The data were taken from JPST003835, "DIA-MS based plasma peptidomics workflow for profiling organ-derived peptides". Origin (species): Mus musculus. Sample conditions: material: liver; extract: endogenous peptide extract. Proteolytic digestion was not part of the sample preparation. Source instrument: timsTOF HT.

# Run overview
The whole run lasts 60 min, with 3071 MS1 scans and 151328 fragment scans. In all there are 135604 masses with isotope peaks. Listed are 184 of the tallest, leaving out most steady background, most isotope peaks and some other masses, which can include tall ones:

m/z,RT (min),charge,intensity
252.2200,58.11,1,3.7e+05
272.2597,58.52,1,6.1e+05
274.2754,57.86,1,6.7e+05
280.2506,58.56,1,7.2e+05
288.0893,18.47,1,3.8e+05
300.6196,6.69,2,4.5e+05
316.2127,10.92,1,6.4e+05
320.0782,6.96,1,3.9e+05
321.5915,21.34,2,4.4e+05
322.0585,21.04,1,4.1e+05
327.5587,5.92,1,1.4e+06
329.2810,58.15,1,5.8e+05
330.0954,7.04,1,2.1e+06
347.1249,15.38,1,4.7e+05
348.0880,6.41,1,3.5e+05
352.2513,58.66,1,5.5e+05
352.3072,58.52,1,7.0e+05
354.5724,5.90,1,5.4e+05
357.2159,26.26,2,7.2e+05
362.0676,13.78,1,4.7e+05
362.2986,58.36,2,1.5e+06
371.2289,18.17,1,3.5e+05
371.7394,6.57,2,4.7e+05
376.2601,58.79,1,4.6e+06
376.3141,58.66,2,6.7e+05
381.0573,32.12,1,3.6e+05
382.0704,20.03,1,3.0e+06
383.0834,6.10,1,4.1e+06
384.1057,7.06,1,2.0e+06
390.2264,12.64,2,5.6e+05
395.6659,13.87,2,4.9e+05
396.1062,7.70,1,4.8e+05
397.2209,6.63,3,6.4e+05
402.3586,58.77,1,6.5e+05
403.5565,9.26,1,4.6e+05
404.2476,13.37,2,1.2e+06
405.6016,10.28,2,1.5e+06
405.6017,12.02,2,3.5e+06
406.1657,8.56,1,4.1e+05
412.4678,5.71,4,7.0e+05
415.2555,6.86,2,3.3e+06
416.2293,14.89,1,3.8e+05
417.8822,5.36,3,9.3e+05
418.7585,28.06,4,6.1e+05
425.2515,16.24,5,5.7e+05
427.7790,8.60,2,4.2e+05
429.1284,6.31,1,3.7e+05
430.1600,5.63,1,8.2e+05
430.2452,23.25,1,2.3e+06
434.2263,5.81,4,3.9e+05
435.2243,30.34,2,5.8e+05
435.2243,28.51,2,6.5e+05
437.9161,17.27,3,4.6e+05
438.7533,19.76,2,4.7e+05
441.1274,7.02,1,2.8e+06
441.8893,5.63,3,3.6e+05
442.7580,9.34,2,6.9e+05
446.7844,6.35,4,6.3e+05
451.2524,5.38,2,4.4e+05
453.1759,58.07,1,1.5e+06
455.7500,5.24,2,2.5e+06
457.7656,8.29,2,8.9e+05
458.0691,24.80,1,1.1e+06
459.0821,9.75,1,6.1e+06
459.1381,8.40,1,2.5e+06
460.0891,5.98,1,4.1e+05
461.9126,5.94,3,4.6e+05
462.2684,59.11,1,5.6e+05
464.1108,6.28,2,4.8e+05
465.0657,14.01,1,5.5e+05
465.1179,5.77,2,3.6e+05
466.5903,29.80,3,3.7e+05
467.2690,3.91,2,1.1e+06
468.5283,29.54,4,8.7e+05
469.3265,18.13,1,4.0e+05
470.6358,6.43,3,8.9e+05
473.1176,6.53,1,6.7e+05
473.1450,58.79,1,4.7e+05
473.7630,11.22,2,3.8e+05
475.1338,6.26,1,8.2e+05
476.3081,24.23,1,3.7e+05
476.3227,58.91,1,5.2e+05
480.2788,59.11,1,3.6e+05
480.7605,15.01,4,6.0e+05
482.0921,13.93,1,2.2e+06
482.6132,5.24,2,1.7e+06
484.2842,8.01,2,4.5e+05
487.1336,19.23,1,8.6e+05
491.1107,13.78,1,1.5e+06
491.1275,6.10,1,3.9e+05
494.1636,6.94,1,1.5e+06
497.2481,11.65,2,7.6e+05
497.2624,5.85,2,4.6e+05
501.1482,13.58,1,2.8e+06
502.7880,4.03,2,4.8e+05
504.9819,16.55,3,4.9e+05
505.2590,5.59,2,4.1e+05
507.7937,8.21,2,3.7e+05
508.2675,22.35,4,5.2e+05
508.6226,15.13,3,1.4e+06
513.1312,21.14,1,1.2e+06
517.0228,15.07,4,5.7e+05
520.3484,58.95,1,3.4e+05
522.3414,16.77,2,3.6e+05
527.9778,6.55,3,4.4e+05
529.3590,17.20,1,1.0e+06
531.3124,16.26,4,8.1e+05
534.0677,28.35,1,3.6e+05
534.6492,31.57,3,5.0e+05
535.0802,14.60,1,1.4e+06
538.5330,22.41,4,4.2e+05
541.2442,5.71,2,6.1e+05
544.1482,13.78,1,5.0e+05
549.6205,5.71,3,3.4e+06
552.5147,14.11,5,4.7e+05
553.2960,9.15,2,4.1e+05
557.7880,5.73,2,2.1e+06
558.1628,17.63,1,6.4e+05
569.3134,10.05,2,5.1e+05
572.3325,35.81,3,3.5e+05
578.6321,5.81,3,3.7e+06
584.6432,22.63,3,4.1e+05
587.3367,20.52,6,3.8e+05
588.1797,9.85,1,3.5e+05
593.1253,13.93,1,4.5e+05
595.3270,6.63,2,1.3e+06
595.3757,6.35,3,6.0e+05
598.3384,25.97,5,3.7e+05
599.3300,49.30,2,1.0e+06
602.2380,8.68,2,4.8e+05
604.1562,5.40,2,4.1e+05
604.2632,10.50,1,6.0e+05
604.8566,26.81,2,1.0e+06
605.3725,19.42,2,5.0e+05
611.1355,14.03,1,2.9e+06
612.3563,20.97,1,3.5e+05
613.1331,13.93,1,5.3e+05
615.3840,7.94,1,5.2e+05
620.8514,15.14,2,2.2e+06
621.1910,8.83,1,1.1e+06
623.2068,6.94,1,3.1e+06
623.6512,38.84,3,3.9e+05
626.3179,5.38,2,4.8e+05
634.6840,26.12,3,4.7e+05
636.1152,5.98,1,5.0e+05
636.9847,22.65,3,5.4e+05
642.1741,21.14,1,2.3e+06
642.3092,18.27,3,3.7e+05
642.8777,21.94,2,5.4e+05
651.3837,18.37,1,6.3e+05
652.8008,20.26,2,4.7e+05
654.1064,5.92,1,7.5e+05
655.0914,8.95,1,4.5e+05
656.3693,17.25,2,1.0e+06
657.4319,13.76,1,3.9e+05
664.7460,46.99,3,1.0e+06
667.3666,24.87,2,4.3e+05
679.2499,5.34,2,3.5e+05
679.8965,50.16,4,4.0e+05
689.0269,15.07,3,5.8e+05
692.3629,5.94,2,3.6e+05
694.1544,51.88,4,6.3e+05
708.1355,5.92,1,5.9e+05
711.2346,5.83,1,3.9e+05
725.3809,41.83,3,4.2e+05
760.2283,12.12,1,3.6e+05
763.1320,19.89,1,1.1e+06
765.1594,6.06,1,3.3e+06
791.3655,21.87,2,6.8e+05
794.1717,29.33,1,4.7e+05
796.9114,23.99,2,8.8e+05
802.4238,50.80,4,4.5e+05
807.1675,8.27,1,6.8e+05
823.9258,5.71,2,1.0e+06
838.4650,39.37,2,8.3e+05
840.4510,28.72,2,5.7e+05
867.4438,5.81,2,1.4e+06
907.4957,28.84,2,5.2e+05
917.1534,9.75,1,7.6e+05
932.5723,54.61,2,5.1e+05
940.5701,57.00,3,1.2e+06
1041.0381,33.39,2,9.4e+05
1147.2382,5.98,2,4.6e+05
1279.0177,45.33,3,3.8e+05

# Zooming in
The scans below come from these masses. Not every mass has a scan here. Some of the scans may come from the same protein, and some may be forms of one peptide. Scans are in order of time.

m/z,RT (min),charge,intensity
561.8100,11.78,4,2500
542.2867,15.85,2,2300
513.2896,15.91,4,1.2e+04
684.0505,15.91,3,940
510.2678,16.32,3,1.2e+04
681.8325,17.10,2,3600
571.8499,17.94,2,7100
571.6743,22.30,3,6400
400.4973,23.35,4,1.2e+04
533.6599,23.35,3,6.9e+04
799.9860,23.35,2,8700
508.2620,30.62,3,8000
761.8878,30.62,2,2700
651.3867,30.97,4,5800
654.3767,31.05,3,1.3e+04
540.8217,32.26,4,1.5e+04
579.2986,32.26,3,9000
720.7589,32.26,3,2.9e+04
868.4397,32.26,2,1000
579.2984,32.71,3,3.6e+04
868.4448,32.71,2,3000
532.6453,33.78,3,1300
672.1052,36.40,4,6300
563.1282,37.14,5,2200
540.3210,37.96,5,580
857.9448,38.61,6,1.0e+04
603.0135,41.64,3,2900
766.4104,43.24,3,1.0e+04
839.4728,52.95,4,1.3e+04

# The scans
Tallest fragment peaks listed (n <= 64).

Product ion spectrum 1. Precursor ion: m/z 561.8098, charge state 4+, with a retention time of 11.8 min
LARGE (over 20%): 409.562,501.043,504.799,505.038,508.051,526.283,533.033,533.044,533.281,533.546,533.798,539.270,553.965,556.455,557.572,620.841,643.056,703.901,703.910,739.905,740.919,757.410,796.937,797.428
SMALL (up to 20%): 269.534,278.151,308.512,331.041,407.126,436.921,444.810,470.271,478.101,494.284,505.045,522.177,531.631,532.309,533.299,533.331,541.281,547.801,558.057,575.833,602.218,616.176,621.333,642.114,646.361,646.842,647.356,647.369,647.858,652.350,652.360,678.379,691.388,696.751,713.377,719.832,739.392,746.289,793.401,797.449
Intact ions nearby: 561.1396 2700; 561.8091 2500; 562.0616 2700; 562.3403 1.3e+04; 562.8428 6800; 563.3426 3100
What it could be:
* RPNNGIWIKLKRRHEDDP: 60%
From: Cytochrome P450 4V2 (Cyp4v2, Q9DBW0), if the peptide is right
Peaks accounted for: 647.356 y10^2, 703.901 y11^2, 796.937 y12^2, 531.631 y12^3, 539.270 b5, 652.350 b6, 647.858 y10^2 iso1

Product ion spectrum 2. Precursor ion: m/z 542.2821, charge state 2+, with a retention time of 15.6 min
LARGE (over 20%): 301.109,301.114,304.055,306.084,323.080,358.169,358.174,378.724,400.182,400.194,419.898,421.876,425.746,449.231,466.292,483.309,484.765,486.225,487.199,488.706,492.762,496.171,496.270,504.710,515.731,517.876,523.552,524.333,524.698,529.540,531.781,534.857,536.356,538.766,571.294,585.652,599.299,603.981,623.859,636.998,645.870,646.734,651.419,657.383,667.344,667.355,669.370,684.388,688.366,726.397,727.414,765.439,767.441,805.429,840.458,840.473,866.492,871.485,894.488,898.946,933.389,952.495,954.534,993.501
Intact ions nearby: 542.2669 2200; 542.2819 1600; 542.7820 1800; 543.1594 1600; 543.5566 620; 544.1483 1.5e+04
What it could be:
* [Acetyl]-SGGGVIRGPAGN: 99%
From: Serine/arginine-rich splicing factor 1 (Srsf1, Q6PDM2)
Peaks accounted for: 358.174 y4, 571.294 y6, 684.388 y7, 840.473 y9, 954.534 y11, 301.114 b4, 400.182 b5, 669.370 b7, 726.397 b8, 894.488 b10, 667.355 y7-17, 805.429 b9-18, 866.492 a10

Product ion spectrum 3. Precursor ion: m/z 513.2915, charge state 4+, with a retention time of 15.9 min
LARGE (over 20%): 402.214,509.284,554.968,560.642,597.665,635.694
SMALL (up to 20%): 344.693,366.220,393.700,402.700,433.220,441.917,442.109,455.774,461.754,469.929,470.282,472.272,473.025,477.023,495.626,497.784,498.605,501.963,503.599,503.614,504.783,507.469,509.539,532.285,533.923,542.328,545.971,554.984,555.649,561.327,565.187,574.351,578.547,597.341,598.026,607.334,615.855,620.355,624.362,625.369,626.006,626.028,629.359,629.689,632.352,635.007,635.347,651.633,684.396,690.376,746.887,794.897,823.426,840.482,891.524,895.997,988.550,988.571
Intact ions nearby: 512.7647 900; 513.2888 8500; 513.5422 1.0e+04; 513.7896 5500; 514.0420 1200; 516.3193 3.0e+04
What it could be:
* RVFERDPPRLGQGPGKLQ: 90%
From: Vascular non-inflammatory molecule 3 (Vnn3, Q9QZ25)
Peaks accounted for: 542.328 y5, 624.362 y12^2, 532.285 b4, 344.693 b5^2, 402.214 b6^2, 441.917 b11^3, 503.614 b13^3, 554.968 b15^3, 895.997 b16^2, 597.665 b16^3, 635.347 b17^3, 615.855 y12-17^2, 393.700 b6-17^2, 823.426 b15-17^2, 433.220 int(FER)

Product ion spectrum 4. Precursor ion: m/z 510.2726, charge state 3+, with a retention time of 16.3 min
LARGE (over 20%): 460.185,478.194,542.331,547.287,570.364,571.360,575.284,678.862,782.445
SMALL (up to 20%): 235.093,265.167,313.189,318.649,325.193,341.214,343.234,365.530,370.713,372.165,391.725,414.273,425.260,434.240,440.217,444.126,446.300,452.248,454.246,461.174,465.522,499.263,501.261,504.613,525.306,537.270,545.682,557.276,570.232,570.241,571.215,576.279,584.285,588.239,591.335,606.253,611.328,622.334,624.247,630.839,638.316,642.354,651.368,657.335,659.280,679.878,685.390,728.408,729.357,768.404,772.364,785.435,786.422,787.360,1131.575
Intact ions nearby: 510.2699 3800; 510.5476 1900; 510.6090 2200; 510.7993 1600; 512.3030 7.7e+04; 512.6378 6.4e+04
What it could be:
* ATPKGYEPDPNIVK: 90%
From: Ornithine transcarbamylase, mitochondrial (Otc, P11725)
Peaks accounted for: 570.364 y5, 685.390 y6, 782.445 y7, 391.725 y7^2, 1131.575 y10, 678.862 y12^2, 729.357 b7-18, 440.217 int(DPNI), 537.270 int(PDPNI), 575.284 int(PKGYE)

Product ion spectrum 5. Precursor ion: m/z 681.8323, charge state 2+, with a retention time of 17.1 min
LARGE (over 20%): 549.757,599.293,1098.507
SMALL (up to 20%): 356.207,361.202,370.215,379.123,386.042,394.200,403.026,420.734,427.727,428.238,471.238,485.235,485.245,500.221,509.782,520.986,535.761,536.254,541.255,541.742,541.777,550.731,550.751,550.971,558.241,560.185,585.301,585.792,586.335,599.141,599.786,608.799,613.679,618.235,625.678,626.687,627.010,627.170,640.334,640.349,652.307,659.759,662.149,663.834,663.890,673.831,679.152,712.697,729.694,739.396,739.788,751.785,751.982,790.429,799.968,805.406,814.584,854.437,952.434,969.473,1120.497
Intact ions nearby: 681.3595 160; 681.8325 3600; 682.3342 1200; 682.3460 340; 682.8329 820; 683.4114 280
What it could be:
* RKPEEVDDEVF: 98%
From: Ornithine transcarbamylase, mitochondrial (Otc, P11725)
Peaks accounted for: 394.200 y3, 640.334 b5, 739.396 b6, 370.215 b6^2, 854.437 b7, 427.727 b7^2, 969.473 b8, 485.235 b8^2, 1098.507 b9, 549.757 b9^2, 599.293 b10^2, 361.202 b6-18^2, 952.434 b8-17

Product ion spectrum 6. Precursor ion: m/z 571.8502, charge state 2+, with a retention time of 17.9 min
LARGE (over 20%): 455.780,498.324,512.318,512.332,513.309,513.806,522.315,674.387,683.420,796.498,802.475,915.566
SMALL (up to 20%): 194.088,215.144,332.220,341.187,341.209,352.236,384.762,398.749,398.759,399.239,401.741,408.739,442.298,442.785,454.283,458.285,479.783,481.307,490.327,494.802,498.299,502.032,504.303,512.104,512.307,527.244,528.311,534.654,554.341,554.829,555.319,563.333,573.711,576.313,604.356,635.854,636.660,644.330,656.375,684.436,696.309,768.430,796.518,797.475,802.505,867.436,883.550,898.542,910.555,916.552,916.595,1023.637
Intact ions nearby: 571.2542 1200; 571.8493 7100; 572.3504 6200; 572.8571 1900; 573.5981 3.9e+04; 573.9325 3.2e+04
What it could be:
* VQLKGRDLLT: 99%
From: Ornithine transcarbamylase, mitochondrial (Otc, P11725)
Peaks accounted for: 674.387 y6, 802.475 y7, 401.741 y7^2, 915.566 y8, 458.285 y8^2, 522.315 y9^2, 797.475 b7, 399.239 b7^2, 910.555 b8, 455.780 b8^2, 1023.637 b9, 512.318 b9^2, 656.375 y6-18, 898.542 y8-17, 513.309 y9-18^2, 513.806 y9-17^2, 563.333 parent-17^2

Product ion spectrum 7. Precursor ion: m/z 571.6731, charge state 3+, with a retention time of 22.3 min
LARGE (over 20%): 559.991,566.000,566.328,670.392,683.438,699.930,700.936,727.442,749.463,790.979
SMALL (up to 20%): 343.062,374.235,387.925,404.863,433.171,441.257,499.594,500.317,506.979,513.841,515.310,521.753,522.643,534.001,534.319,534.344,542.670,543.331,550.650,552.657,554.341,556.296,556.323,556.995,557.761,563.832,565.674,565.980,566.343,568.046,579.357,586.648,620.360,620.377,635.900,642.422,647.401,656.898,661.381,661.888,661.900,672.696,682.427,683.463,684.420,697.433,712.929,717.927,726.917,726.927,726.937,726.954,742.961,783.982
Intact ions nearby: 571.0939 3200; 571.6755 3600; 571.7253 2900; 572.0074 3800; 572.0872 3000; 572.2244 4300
What it could be:
* SQVQLKGRDLLTLKN: 99%
From: Ornithine transcarbamylase, mitochondrial (Otc, P11725)
Peaks accounted for: 515.310 y9^2, 579.357 y10^2, 635.900 y11^2, 699.930 y12^2, 749.463 y13^2, 670.392 b12^2, 726.927 b13^2, 790.979 b14^2, 661.381 b12-18^2, 717.927 b13-18^2, 565.674 parent-18^3, 566.000 parent-17^3, 661.888 b12-18^2 iso1

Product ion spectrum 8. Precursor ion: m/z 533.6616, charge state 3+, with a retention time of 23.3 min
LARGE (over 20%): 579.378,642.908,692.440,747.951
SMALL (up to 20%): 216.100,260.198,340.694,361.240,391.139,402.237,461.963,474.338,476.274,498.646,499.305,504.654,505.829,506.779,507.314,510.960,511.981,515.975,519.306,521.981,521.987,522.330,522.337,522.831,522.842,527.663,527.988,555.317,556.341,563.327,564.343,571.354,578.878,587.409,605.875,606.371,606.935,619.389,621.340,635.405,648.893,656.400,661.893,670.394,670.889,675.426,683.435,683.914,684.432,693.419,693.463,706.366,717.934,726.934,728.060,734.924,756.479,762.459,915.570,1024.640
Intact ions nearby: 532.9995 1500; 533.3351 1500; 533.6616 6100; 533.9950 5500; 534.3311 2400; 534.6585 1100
Relative to scan 7, this peptide measures about 114.03 Da lighter. Recurring here: that scan's b12^2 and b13^2. Shifted by that mass, divided by the ion's charge: that scan's y10^2 to 522.330 (y9^2 here), y11^2 to 578.878 (y10^2 here), y12^2 to 642.908 (y11^2 here), y13^2 to 692.440 (y12^2 here).
What it could be:
* SQVQLKGRDLLTLK: 99%
From: Ornithine transcarbamylase, mitochondrial (Otc, P11725)
Peaks accounted for: 260.198 y2, 361.240 y3, 474.338 y4, 587.409 y5, 915.570 y8, 522.330 y9^2, 578.878 y10^2, 642.908 y11^2, 692.440 y12^2, 461.963 y12^3, 756.479 y13^2, 504.654 y13^3, 216.100 b2, 506.779 b9^2, 563.327 b10^2, 670.394 b12^2, 726.934 b13^2, 684.432 y6-18, 683.435 y12-18^2, 683.914 y12-17^2, 747.951 y13-17^2, 717.934 b13-18^2, 527.663 parent-18^3, 527.988 parent-17^3, 522.831 y9^2 iso1, 579.378 y10^2 iso1, 670.889 b12^2 iso1

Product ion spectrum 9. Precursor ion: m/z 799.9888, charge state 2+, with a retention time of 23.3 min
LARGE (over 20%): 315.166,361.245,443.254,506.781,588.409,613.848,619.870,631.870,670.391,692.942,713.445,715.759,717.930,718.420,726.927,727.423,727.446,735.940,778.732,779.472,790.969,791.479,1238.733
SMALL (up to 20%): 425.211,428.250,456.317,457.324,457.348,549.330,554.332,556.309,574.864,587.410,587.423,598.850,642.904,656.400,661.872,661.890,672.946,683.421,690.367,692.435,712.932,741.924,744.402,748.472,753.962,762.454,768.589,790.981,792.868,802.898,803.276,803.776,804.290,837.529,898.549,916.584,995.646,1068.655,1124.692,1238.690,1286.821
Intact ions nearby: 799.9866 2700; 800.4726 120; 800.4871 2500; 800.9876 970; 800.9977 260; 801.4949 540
The same neutral mass as scan 8, in a different charge state and at about the same time. The peaks in common include that scan's b9^2, b12^2, b13^2, y3, y5, y11^2 and y12^2.
What it could be:
* SQVQLKGRDLLTLK: 99%
From: Ornithine transcarbamylase, mitochondrial (Otc, P11725)
Peaks accounted for: 361.245 y3, 587.410 y5, 642.904 y11^2, 692.435 y12^2, 315.166 b3, 556.309 b5, 506.781 b9^2, 1238.733 b11, 619.870 b11^2, 670.391 b12^2, 726.927 b13^2, 456.317 y4-18, 898.549 y8-17, 683.421 y12-18^2, 425.211 b4-18, 661.872 b12-17^2, 717.930 b13-18^2, 718.420 b13-17^2, 790.981 parent-18^2, 791.479 parent-17^2, 443.254 int(DLLT), 692.942 y12^2 iso1, 727.423 b13^2 iso1

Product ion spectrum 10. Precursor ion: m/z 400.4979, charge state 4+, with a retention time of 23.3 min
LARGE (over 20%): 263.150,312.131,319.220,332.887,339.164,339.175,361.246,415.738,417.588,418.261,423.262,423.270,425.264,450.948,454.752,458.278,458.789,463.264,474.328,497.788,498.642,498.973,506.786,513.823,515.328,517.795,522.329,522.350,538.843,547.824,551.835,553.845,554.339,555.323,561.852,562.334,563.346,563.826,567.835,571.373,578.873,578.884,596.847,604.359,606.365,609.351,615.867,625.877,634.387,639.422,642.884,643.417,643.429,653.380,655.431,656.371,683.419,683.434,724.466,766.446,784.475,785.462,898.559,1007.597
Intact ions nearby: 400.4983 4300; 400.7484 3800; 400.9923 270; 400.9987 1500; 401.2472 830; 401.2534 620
Same neutral mass as scan 8, in a different charge state and at about the same time. The peaks in common include scan 8's b9^2, y3, y4, y9^2 and y10^2.
What it could be:
* SQVQLKGRDLLTLK: 90%
From: Ornithine transcarbamylase, mitochondrial (Otc, P11725)
Peaks accounted for: 361.246 y3, 474.328 y4, 458.278 y8^2, 522.329 y9^2, 578.873 y10^2, 506.786 b9^2, 513.823 y9-17^2, 634.387 y11-17^2, 683.434 y12-18^2

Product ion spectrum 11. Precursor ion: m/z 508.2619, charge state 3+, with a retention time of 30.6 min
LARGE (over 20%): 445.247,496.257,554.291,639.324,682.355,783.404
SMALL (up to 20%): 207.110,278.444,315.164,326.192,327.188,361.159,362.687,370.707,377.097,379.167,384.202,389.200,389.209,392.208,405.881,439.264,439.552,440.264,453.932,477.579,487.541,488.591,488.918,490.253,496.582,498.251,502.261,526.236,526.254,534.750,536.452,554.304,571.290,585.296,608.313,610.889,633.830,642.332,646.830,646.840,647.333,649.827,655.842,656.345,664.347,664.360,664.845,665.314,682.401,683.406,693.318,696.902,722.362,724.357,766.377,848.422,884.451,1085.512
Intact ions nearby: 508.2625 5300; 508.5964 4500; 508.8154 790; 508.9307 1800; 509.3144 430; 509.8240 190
What it could be:
* GHPSFLTTQDIHLG: 99%
From: Ornithine transcarbamylase, mitochondrial (Otc, P11725)
Peaks accounted for: 439.264 y4, 554.291 y5, 682.355 y6, 783.404 y7, 392.208 y7^2, 884.451 y8, 664.845 y12^2, 379.167 b4, 526.236 b5, 639.324 b6, 724.357 b13^2, 664.347 y6-18, 665.314 y6-17, 766.377 y7-17, 655.842 y12-18^2, 656.345 y12-17^2, 361.159 b4-18, 722.362 b7-18, 502.261 parent-18^3, 445.247 int(PSFL)

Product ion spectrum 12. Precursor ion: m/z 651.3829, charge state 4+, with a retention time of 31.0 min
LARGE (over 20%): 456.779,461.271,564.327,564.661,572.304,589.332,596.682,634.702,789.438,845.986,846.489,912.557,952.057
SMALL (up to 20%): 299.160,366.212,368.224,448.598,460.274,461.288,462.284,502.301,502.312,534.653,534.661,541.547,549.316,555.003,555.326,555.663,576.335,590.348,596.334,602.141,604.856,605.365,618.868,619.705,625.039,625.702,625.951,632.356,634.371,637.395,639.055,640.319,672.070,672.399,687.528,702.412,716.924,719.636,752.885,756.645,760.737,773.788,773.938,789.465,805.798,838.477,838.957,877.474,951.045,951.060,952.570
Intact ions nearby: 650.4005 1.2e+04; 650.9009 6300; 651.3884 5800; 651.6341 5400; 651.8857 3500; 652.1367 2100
What it could be:
* ADLKFRIKQKGEYLPLLQGKSLG: 90%
From: Ornithine transcarbamylase, mitochondrial (Otc, P11725)
Peaks accounted for: 461.271 y5, 589.332 y6, 702.412 y7, 912.557 y9, 456.779 y9^2, 366.212 b6^2, 789.438 b13^2, 845.986 b14^2, 564.327 b14^3, 596.682 b15^3, 951.060 b16^2, 634.371 b16^3, 672.070 b17^3, 572.304 y6-17, 564.661 b14^3 iso1, 672.399 b17^3 iso1, 846.489 b14^2 iso1

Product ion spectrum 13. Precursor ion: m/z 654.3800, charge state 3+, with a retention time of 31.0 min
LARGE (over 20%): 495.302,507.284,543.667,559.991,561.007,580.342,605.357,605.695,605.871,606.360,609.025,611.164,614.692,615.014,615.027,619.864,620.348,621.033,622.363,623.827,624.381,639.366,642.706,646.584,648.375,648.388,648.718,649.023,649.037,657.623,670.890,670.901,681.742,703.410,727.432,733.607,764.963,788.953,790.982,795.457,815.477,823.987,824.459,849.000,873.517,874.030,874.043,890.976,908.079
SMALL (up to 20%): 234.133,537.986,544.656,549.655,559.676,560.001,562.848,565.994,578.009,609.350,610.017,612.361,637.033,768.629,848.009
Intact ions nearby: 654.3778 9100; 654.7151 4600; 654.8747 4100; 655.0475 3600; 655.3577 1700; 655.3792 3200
Relative to scan 7, the neutral mass is about 248.12 Da heavier. Shared peaks include that scan's b14^2. Shifted by that mass, divided by the ion's charge: scan 7's y9^2 to 639.366 (y11^2 here), y10^2 to 703.410 (y12^2 here), y12^2 to 823.987 (y14^2 here), y13^2 to 873.517 (y15^2 here).
What it could be:
* SQVQLKGRDLLTLKNFT: 99%
From: Ornithine transcarbamylase, mitochondrial (Otc, P11725)
Peaks accounted for: 622.363 y5, 639.366 y11^2, 703.410 y12^2, 823.987 y14^2, 873.517 y15^2, 619.864 b11^2, 790.982 b14^2, 848.009 b15^2, 815.477 y14-17^2, 648.375 parent-18^3

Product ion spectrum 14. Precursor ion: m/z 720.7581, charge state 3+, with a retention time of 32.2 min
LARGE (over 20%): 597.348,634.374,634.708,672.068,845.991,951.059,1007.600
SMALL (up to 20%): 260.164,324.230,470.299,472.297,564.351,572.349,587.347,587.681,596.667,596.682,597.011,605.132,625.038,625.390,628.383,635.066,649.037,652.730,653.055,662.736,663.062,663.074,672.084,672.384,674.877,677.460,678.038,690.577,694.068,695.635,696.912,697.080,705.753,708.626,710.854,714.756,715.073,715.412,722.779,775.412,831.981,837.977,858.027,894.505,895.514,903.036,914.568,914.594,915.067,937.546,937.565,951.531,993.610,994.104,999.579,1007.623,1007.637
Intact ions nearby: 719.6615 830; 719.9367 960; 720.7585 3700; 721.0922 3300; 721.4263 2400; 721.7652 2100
Relative to scan 12, the neutral mass is about 442.25 Da lighter. Recurring here: that scan's b14^2 and b16^2. Moved by the same mass: that scan's y7 to 260.164 (y2 here), y9 to 470.299 (y4 here).
What it could be:
* ADLKFRIKQKGEYLPLLQ: 90%
From: Ornithine transcarbamylase, mitochondrial (Otc, P11725)
Peaks accounted for: 260.164 y2, 470.299 y4, 697.080 y17^3, 845.991 b14^2, 894.505 b15^2, 951.059 b16^2, 1007.600 b17^2, 714.756 parent-18^3, 715.073 parent-17^3, 324.230 int(LPL)

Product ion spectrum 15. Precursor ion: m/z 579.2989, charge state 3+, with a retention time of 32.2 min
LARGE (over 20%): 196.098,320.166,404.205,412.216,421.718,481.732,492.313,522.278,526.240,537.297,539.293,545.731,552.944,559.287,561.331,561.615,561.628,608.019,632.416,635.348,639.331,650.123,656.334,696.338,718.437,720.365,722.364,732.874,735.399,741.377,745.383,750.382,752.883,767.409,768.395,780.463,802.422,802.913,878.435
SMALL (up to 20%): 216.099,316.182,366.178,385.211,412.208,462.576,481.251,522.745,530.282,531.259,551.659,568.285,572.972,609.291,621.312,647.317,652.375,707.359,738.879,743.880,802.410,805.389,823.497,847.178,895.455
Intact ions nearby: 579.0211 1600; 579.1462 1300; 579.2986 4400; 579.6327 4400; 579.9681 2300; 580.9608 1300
Relative to scan 11, this peptide measures about 213.11 Da heavier. Recurring here: that scan's b5 and b6. Moved by the same mass: scan 11's y4 to 652.375 (y6 here), y5 to 767.409 (y7 here), y6 to 895.455 (y8 here).
What it could be:
* GHPSFLTTQDIHLGVN: 99%
From: Ornithine transcarbamylase, mitochondrial (Otc, P11725)
Peaks accounted for: 539.293 y5, 652.375 y6, 767.409 y7, 895.455 y8, 526.240 b5, 639.331 b6, 320.166 b6^2, 752.883 b14^2, 802.410 b15^2, 385.211 y4-17, 635.348 y6-17, 750.382 y7-17, 878.435 y8-17, 621.312 b6-18, 722.364 b7-18, 412.208 b8-18^2, 743.880 b14-18^2, 366.178 int(DIH)

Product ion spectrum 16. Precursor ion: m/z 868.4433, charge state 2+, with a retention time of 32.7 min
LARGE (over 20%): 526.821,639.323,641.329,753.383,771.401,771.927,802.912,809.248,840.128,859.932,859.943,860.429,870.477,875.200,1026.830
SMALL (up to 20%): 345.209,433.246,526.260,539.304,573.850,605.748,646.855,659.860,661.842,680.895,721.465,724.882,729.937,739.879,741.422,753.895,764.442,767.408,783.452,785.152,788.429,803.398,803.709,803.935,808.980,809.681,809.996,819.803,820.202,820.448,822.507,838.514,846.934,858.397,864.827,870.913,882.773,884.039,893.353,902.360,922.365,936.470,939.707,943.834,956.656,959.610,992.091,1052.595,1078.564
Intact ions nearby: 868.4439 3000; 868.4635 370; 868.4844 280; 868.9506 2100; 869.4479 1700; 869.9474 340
Same neutral mass as scan 15, at another charge and at about the same time. The peaks in common include scan 15's b6, y5 and y7.
What it could be:
* GHPSFLTTQDIHLGVN: 90%
From: Ornithine transcarbamylase, mitochondrial (Otc, P11725)
Peaks accounted for: 539.304 y5, 767.408 y7, 771.401 y14^2, 639.323 b6, 859.932 parent-17^2, 860.429 parent-17^2 iso1

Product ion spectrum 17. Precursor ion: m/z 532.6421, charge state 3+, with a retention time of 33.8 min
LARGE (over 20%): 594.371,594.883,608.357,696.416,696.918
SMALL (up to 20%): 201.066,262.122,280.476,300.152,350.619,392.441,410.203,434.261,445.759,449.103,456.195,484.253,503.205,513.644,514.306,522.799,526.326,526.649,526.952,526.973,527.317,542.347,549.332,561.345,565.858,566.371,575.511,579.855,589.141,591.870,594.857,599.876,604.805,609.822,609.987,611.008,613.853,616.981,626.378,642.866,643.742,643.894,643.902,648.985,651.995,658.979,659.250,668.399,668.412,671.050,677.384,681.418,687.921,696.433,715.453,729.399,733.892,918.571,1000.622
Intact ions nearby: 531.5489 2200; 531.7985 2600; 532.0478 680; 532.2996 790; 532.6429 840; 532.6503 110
What it could be:
* GFGFGLVKLDVKTKS: 90%
From: Non-selective voltage-gated ion channel VDAC2 (Vdac2, Q60930)
Peaks accounted for: 677.384 y6, 918.571 y8, 565.858 y10^2, 594.371 y11^2, 696.416 y13^2, 262.122 b3, 1000.622 y9-17, 526.649 parent-18^3, 526.973 parent-17^3, 696.918 y13^2 iso1

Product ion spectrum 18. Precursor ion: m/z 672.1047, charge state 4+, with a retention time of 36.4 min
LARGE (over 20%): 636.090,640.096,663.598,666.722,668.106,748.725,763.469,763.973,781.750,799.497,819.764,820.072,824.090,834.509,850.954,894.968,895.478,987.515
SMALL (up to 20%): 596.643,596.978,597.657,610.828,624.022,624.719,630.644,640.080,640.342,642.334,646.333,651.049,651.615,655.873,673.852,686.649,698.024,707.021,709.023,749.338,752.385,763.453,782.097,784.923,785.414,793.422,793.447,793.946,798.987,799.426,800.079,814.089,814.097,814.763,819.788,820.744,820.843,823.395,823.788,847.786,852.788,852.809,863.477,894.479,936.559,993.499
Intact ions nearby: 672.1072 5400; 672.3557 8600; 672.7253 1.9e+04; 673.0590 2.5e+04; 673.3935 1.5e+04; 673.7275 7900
What it could be:
* [Acetyl]-SVNVNRSVSDQFYRYKMPRLIA: 90%
From: Eukaryotic translation initiation factor 5 (Eif5, P59325)
Peaks accounted for: 655.873 y10^2, 793.447 y12^2, 850.954 y13^2, 894.479 y14^2, 596.643 y14^3, 987.515 y16^2, 748.725 y18^3, 781.750 y19^3, 819.764 y20^3, 852.788 y21^3, 993.499 b16^2, 784.923 y12-17^2, 596.978 y14^3 iso1, 793.946 y12^2 iso1

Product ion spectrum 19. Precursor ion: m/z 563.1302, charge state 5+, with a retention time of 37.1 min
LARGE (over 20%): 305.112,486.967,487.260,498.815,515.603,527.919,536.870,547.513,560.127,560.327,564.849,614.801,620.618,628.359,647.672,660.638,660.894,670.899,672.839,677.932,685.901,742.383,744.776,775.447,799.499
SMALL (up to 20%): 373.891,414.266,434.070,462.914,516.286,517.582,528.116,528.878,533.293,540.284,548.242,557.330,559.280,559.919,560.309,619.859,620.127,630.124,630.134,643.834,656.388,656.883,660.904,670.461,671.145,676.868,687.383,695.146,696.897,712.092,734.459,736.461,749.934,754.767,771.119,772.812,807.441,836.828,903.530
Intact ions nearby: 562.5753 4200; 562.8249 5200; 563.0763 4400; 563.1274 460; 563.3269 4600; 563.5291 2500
What it could be:
* ATYHRLMDKVELLLPKKLRPLYN: 60%
From: Mitochondrial pyruvate carrier 2 (Mpc2, Q9D023), if the peptide is right
Peaks accounted for: 775.447 y6, 903.530 y7, 564.849 y9^2, 677.932 y11^2, 672.839 b11^2

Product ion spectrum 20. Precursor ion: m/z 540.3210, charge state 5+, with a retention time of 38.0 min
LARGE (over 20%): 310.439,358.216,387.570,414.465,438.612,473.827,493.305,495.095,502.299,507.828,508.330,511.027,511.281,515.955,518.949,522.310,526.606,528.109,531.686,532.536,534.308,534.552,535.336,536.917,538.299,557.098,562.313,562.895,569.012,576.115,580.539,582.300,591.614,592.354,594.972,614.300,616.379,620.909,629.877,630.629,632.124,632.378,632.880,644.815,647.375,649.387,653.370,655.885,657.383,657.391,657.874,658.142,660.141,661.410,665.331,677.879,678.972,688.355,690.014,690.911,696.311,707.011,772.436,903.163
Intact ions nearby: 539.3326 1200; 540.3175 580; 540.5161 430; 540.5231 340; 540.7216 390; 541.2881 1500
What it could be:
* ATYHRLMDKVELLLPKKLRPLY: 60%
From: Mitochondrial pyruvate carrier 2 (Mpc2, Q9D023), if the peptide is right
Peaks accounted for: 661.410 y5, 507.828 y8^2, 620.909 y10^2, 536.917 parent-17^5

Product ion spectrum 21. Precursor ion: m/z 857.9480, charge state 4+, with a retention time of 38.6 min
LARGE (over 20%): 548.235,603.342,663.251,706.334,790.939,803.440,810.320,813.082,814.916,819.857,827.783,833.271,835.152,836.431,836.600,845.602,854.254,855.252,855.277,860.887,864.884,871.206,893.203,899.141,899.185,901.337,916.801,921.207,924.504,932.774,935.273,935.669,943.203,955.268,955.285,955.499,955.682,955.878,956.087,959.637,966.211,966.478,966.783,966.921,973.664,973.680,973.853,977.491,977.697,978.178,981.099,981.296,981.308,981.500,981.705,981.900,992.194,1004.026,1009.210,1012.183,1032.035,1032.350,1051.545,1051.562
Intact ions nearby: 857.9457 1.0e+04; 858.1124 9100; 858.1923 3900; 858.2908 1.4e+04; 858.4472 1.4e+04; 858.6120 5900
What it could be: no confident match

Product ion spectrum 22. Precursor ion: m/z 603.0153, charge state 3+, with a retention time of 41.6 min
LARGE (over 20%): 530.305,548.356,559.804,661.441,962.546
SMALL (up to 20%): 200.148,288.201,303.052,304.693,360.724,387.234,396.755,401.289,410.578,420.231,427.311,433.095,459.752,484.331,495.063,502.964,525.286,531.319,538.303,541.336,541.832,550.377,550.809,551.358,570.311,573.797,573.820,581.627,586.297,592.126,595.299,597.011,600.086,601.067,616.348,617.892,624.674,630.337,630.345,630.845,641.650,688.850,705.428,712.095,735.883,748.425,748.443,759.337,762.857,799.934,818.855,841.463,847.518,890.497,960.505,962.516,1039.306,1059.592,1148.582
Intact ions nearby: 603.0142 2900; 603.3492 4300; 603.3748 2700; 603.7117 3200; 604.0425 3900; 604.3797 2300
What it could be:
* AKKVGYTPDWIFLLR: 99%
From: Clathrin heavy chain 1 (Cltc, Q68FD5)
Peaks accounted for: 288.201 y2, 401.289 y3, 548.356 y4, 661.441 y5, 847.518 y6, 962.546 y7, 1059.592 y8, 530.305 y8^2, 427.311 b4, 484.331 b5, 748.443 b7, 960.505 b9, 573.797 b10^2, 630.345 b11^2, 531.319 y4-17, 597.011 parent-18^3

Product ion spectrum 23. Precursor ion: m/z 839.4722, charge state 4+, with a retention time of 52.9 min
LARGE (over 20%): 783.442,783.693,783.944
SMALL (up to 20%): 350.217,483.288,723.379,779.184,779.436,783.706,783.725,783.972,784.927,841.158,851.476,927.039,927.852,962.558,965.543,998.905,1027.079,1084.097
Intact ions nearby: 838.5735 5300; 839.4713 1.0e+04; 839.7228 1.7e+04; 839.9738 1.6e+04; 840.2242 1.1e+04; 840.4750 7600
What it could be: none found

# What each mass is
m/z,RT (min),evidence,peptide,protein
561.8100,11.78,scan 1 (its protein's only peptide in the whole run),RPNNGIWIKLKRRHEDDP (uncertain),"Cyp4v2, if the peptide is right (rests on one peptide)"
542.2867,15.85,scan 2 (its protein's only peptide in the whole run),[Acetyl]-SGGGVIRGPAGN,Srsf1 (rests on one peptide)
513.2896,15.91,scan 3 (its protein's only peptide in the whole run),RVFERDPPRLGQGPGKLQ,Vnn3 (rests on one peptide)
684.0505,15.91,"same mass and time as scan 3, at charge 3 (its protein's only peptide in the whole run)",RVFERDPPRLGQGPGKLQ,Vnn3 (rests on one peptide)
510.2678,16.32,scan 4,ATPKGYEPDPNIVK,Otc
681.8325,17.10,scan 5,RKPEEVDDEVF,Otc
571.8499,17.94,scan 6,VQLKGRDLLT,Otc
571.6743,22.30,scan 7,SQVQLKGRDLLTLKN,Otc
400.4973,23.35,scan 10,SQVQLKGRDLLTLK,Otc
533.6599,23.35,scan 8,SQVQLKGRDLLTLK,Otc
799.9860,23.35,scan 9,SQVQLKGRDLLTLK,Otc
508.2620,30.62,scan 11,GHPSFLTTQDIHLG,Otc
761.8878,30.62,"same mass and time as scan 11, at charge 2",GHPSFLTTQDIHLG,Otc
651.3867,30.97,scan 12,ADLKFRIKQKGEYLPLLQGKSLG,Otc
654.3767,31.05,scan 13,SQVQLKGRDLLTLKNFT,Otc
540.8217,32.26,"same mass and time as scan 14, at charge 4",ADLKFRIKQKGEYLPLLQ,Otc
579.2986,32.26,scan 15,GHPSFLTTQDIHLGVN,Otc
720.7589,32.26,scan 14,ADLKFRIKQKGEYLPLLQ,Otc
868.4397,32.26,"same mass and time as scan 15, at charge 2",GHPSFLTTQDIHLGVN,Otc
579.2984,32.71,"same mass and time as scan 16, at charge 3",GHPSFLTTQDIHLGVN,Otc
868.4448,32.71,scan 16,GHPSFLTTQDIHLGVN,Otc
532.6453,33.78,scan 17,GFGFGLVKLDVKTKS,Vdac2
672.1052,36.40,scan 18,[Acetyl]-SVNVNRSVSDQFYRYKMPRLIA,Eif5
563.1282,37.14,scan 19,ATYHRLMDKVELLLPKKLRPLYN (uncertain),"Mpc2, if the peptide is right"
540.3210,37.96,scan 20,ATYHRLMDKVELLLPKKLRPLY (uncertain),"Mpc2, if the peptide is right"
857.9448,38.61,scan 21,unassigned,-
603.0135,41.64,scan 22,AKKVGYTPDWIFLLR,Cltc
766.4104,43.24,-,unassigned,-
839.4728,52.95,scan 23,unassigned,-

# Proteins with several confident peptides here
- Scans 4, 5, 6, 7, 8, 9, 10, 11, 12, 13, 14, 15 and 16: 10 peptides of Ornithine transcarbamylase, mitochondrial (Otc, P11725). These scans cover residues 33-49, 61-83, 106-121, 218-231 and 306-316 of its 354 residues.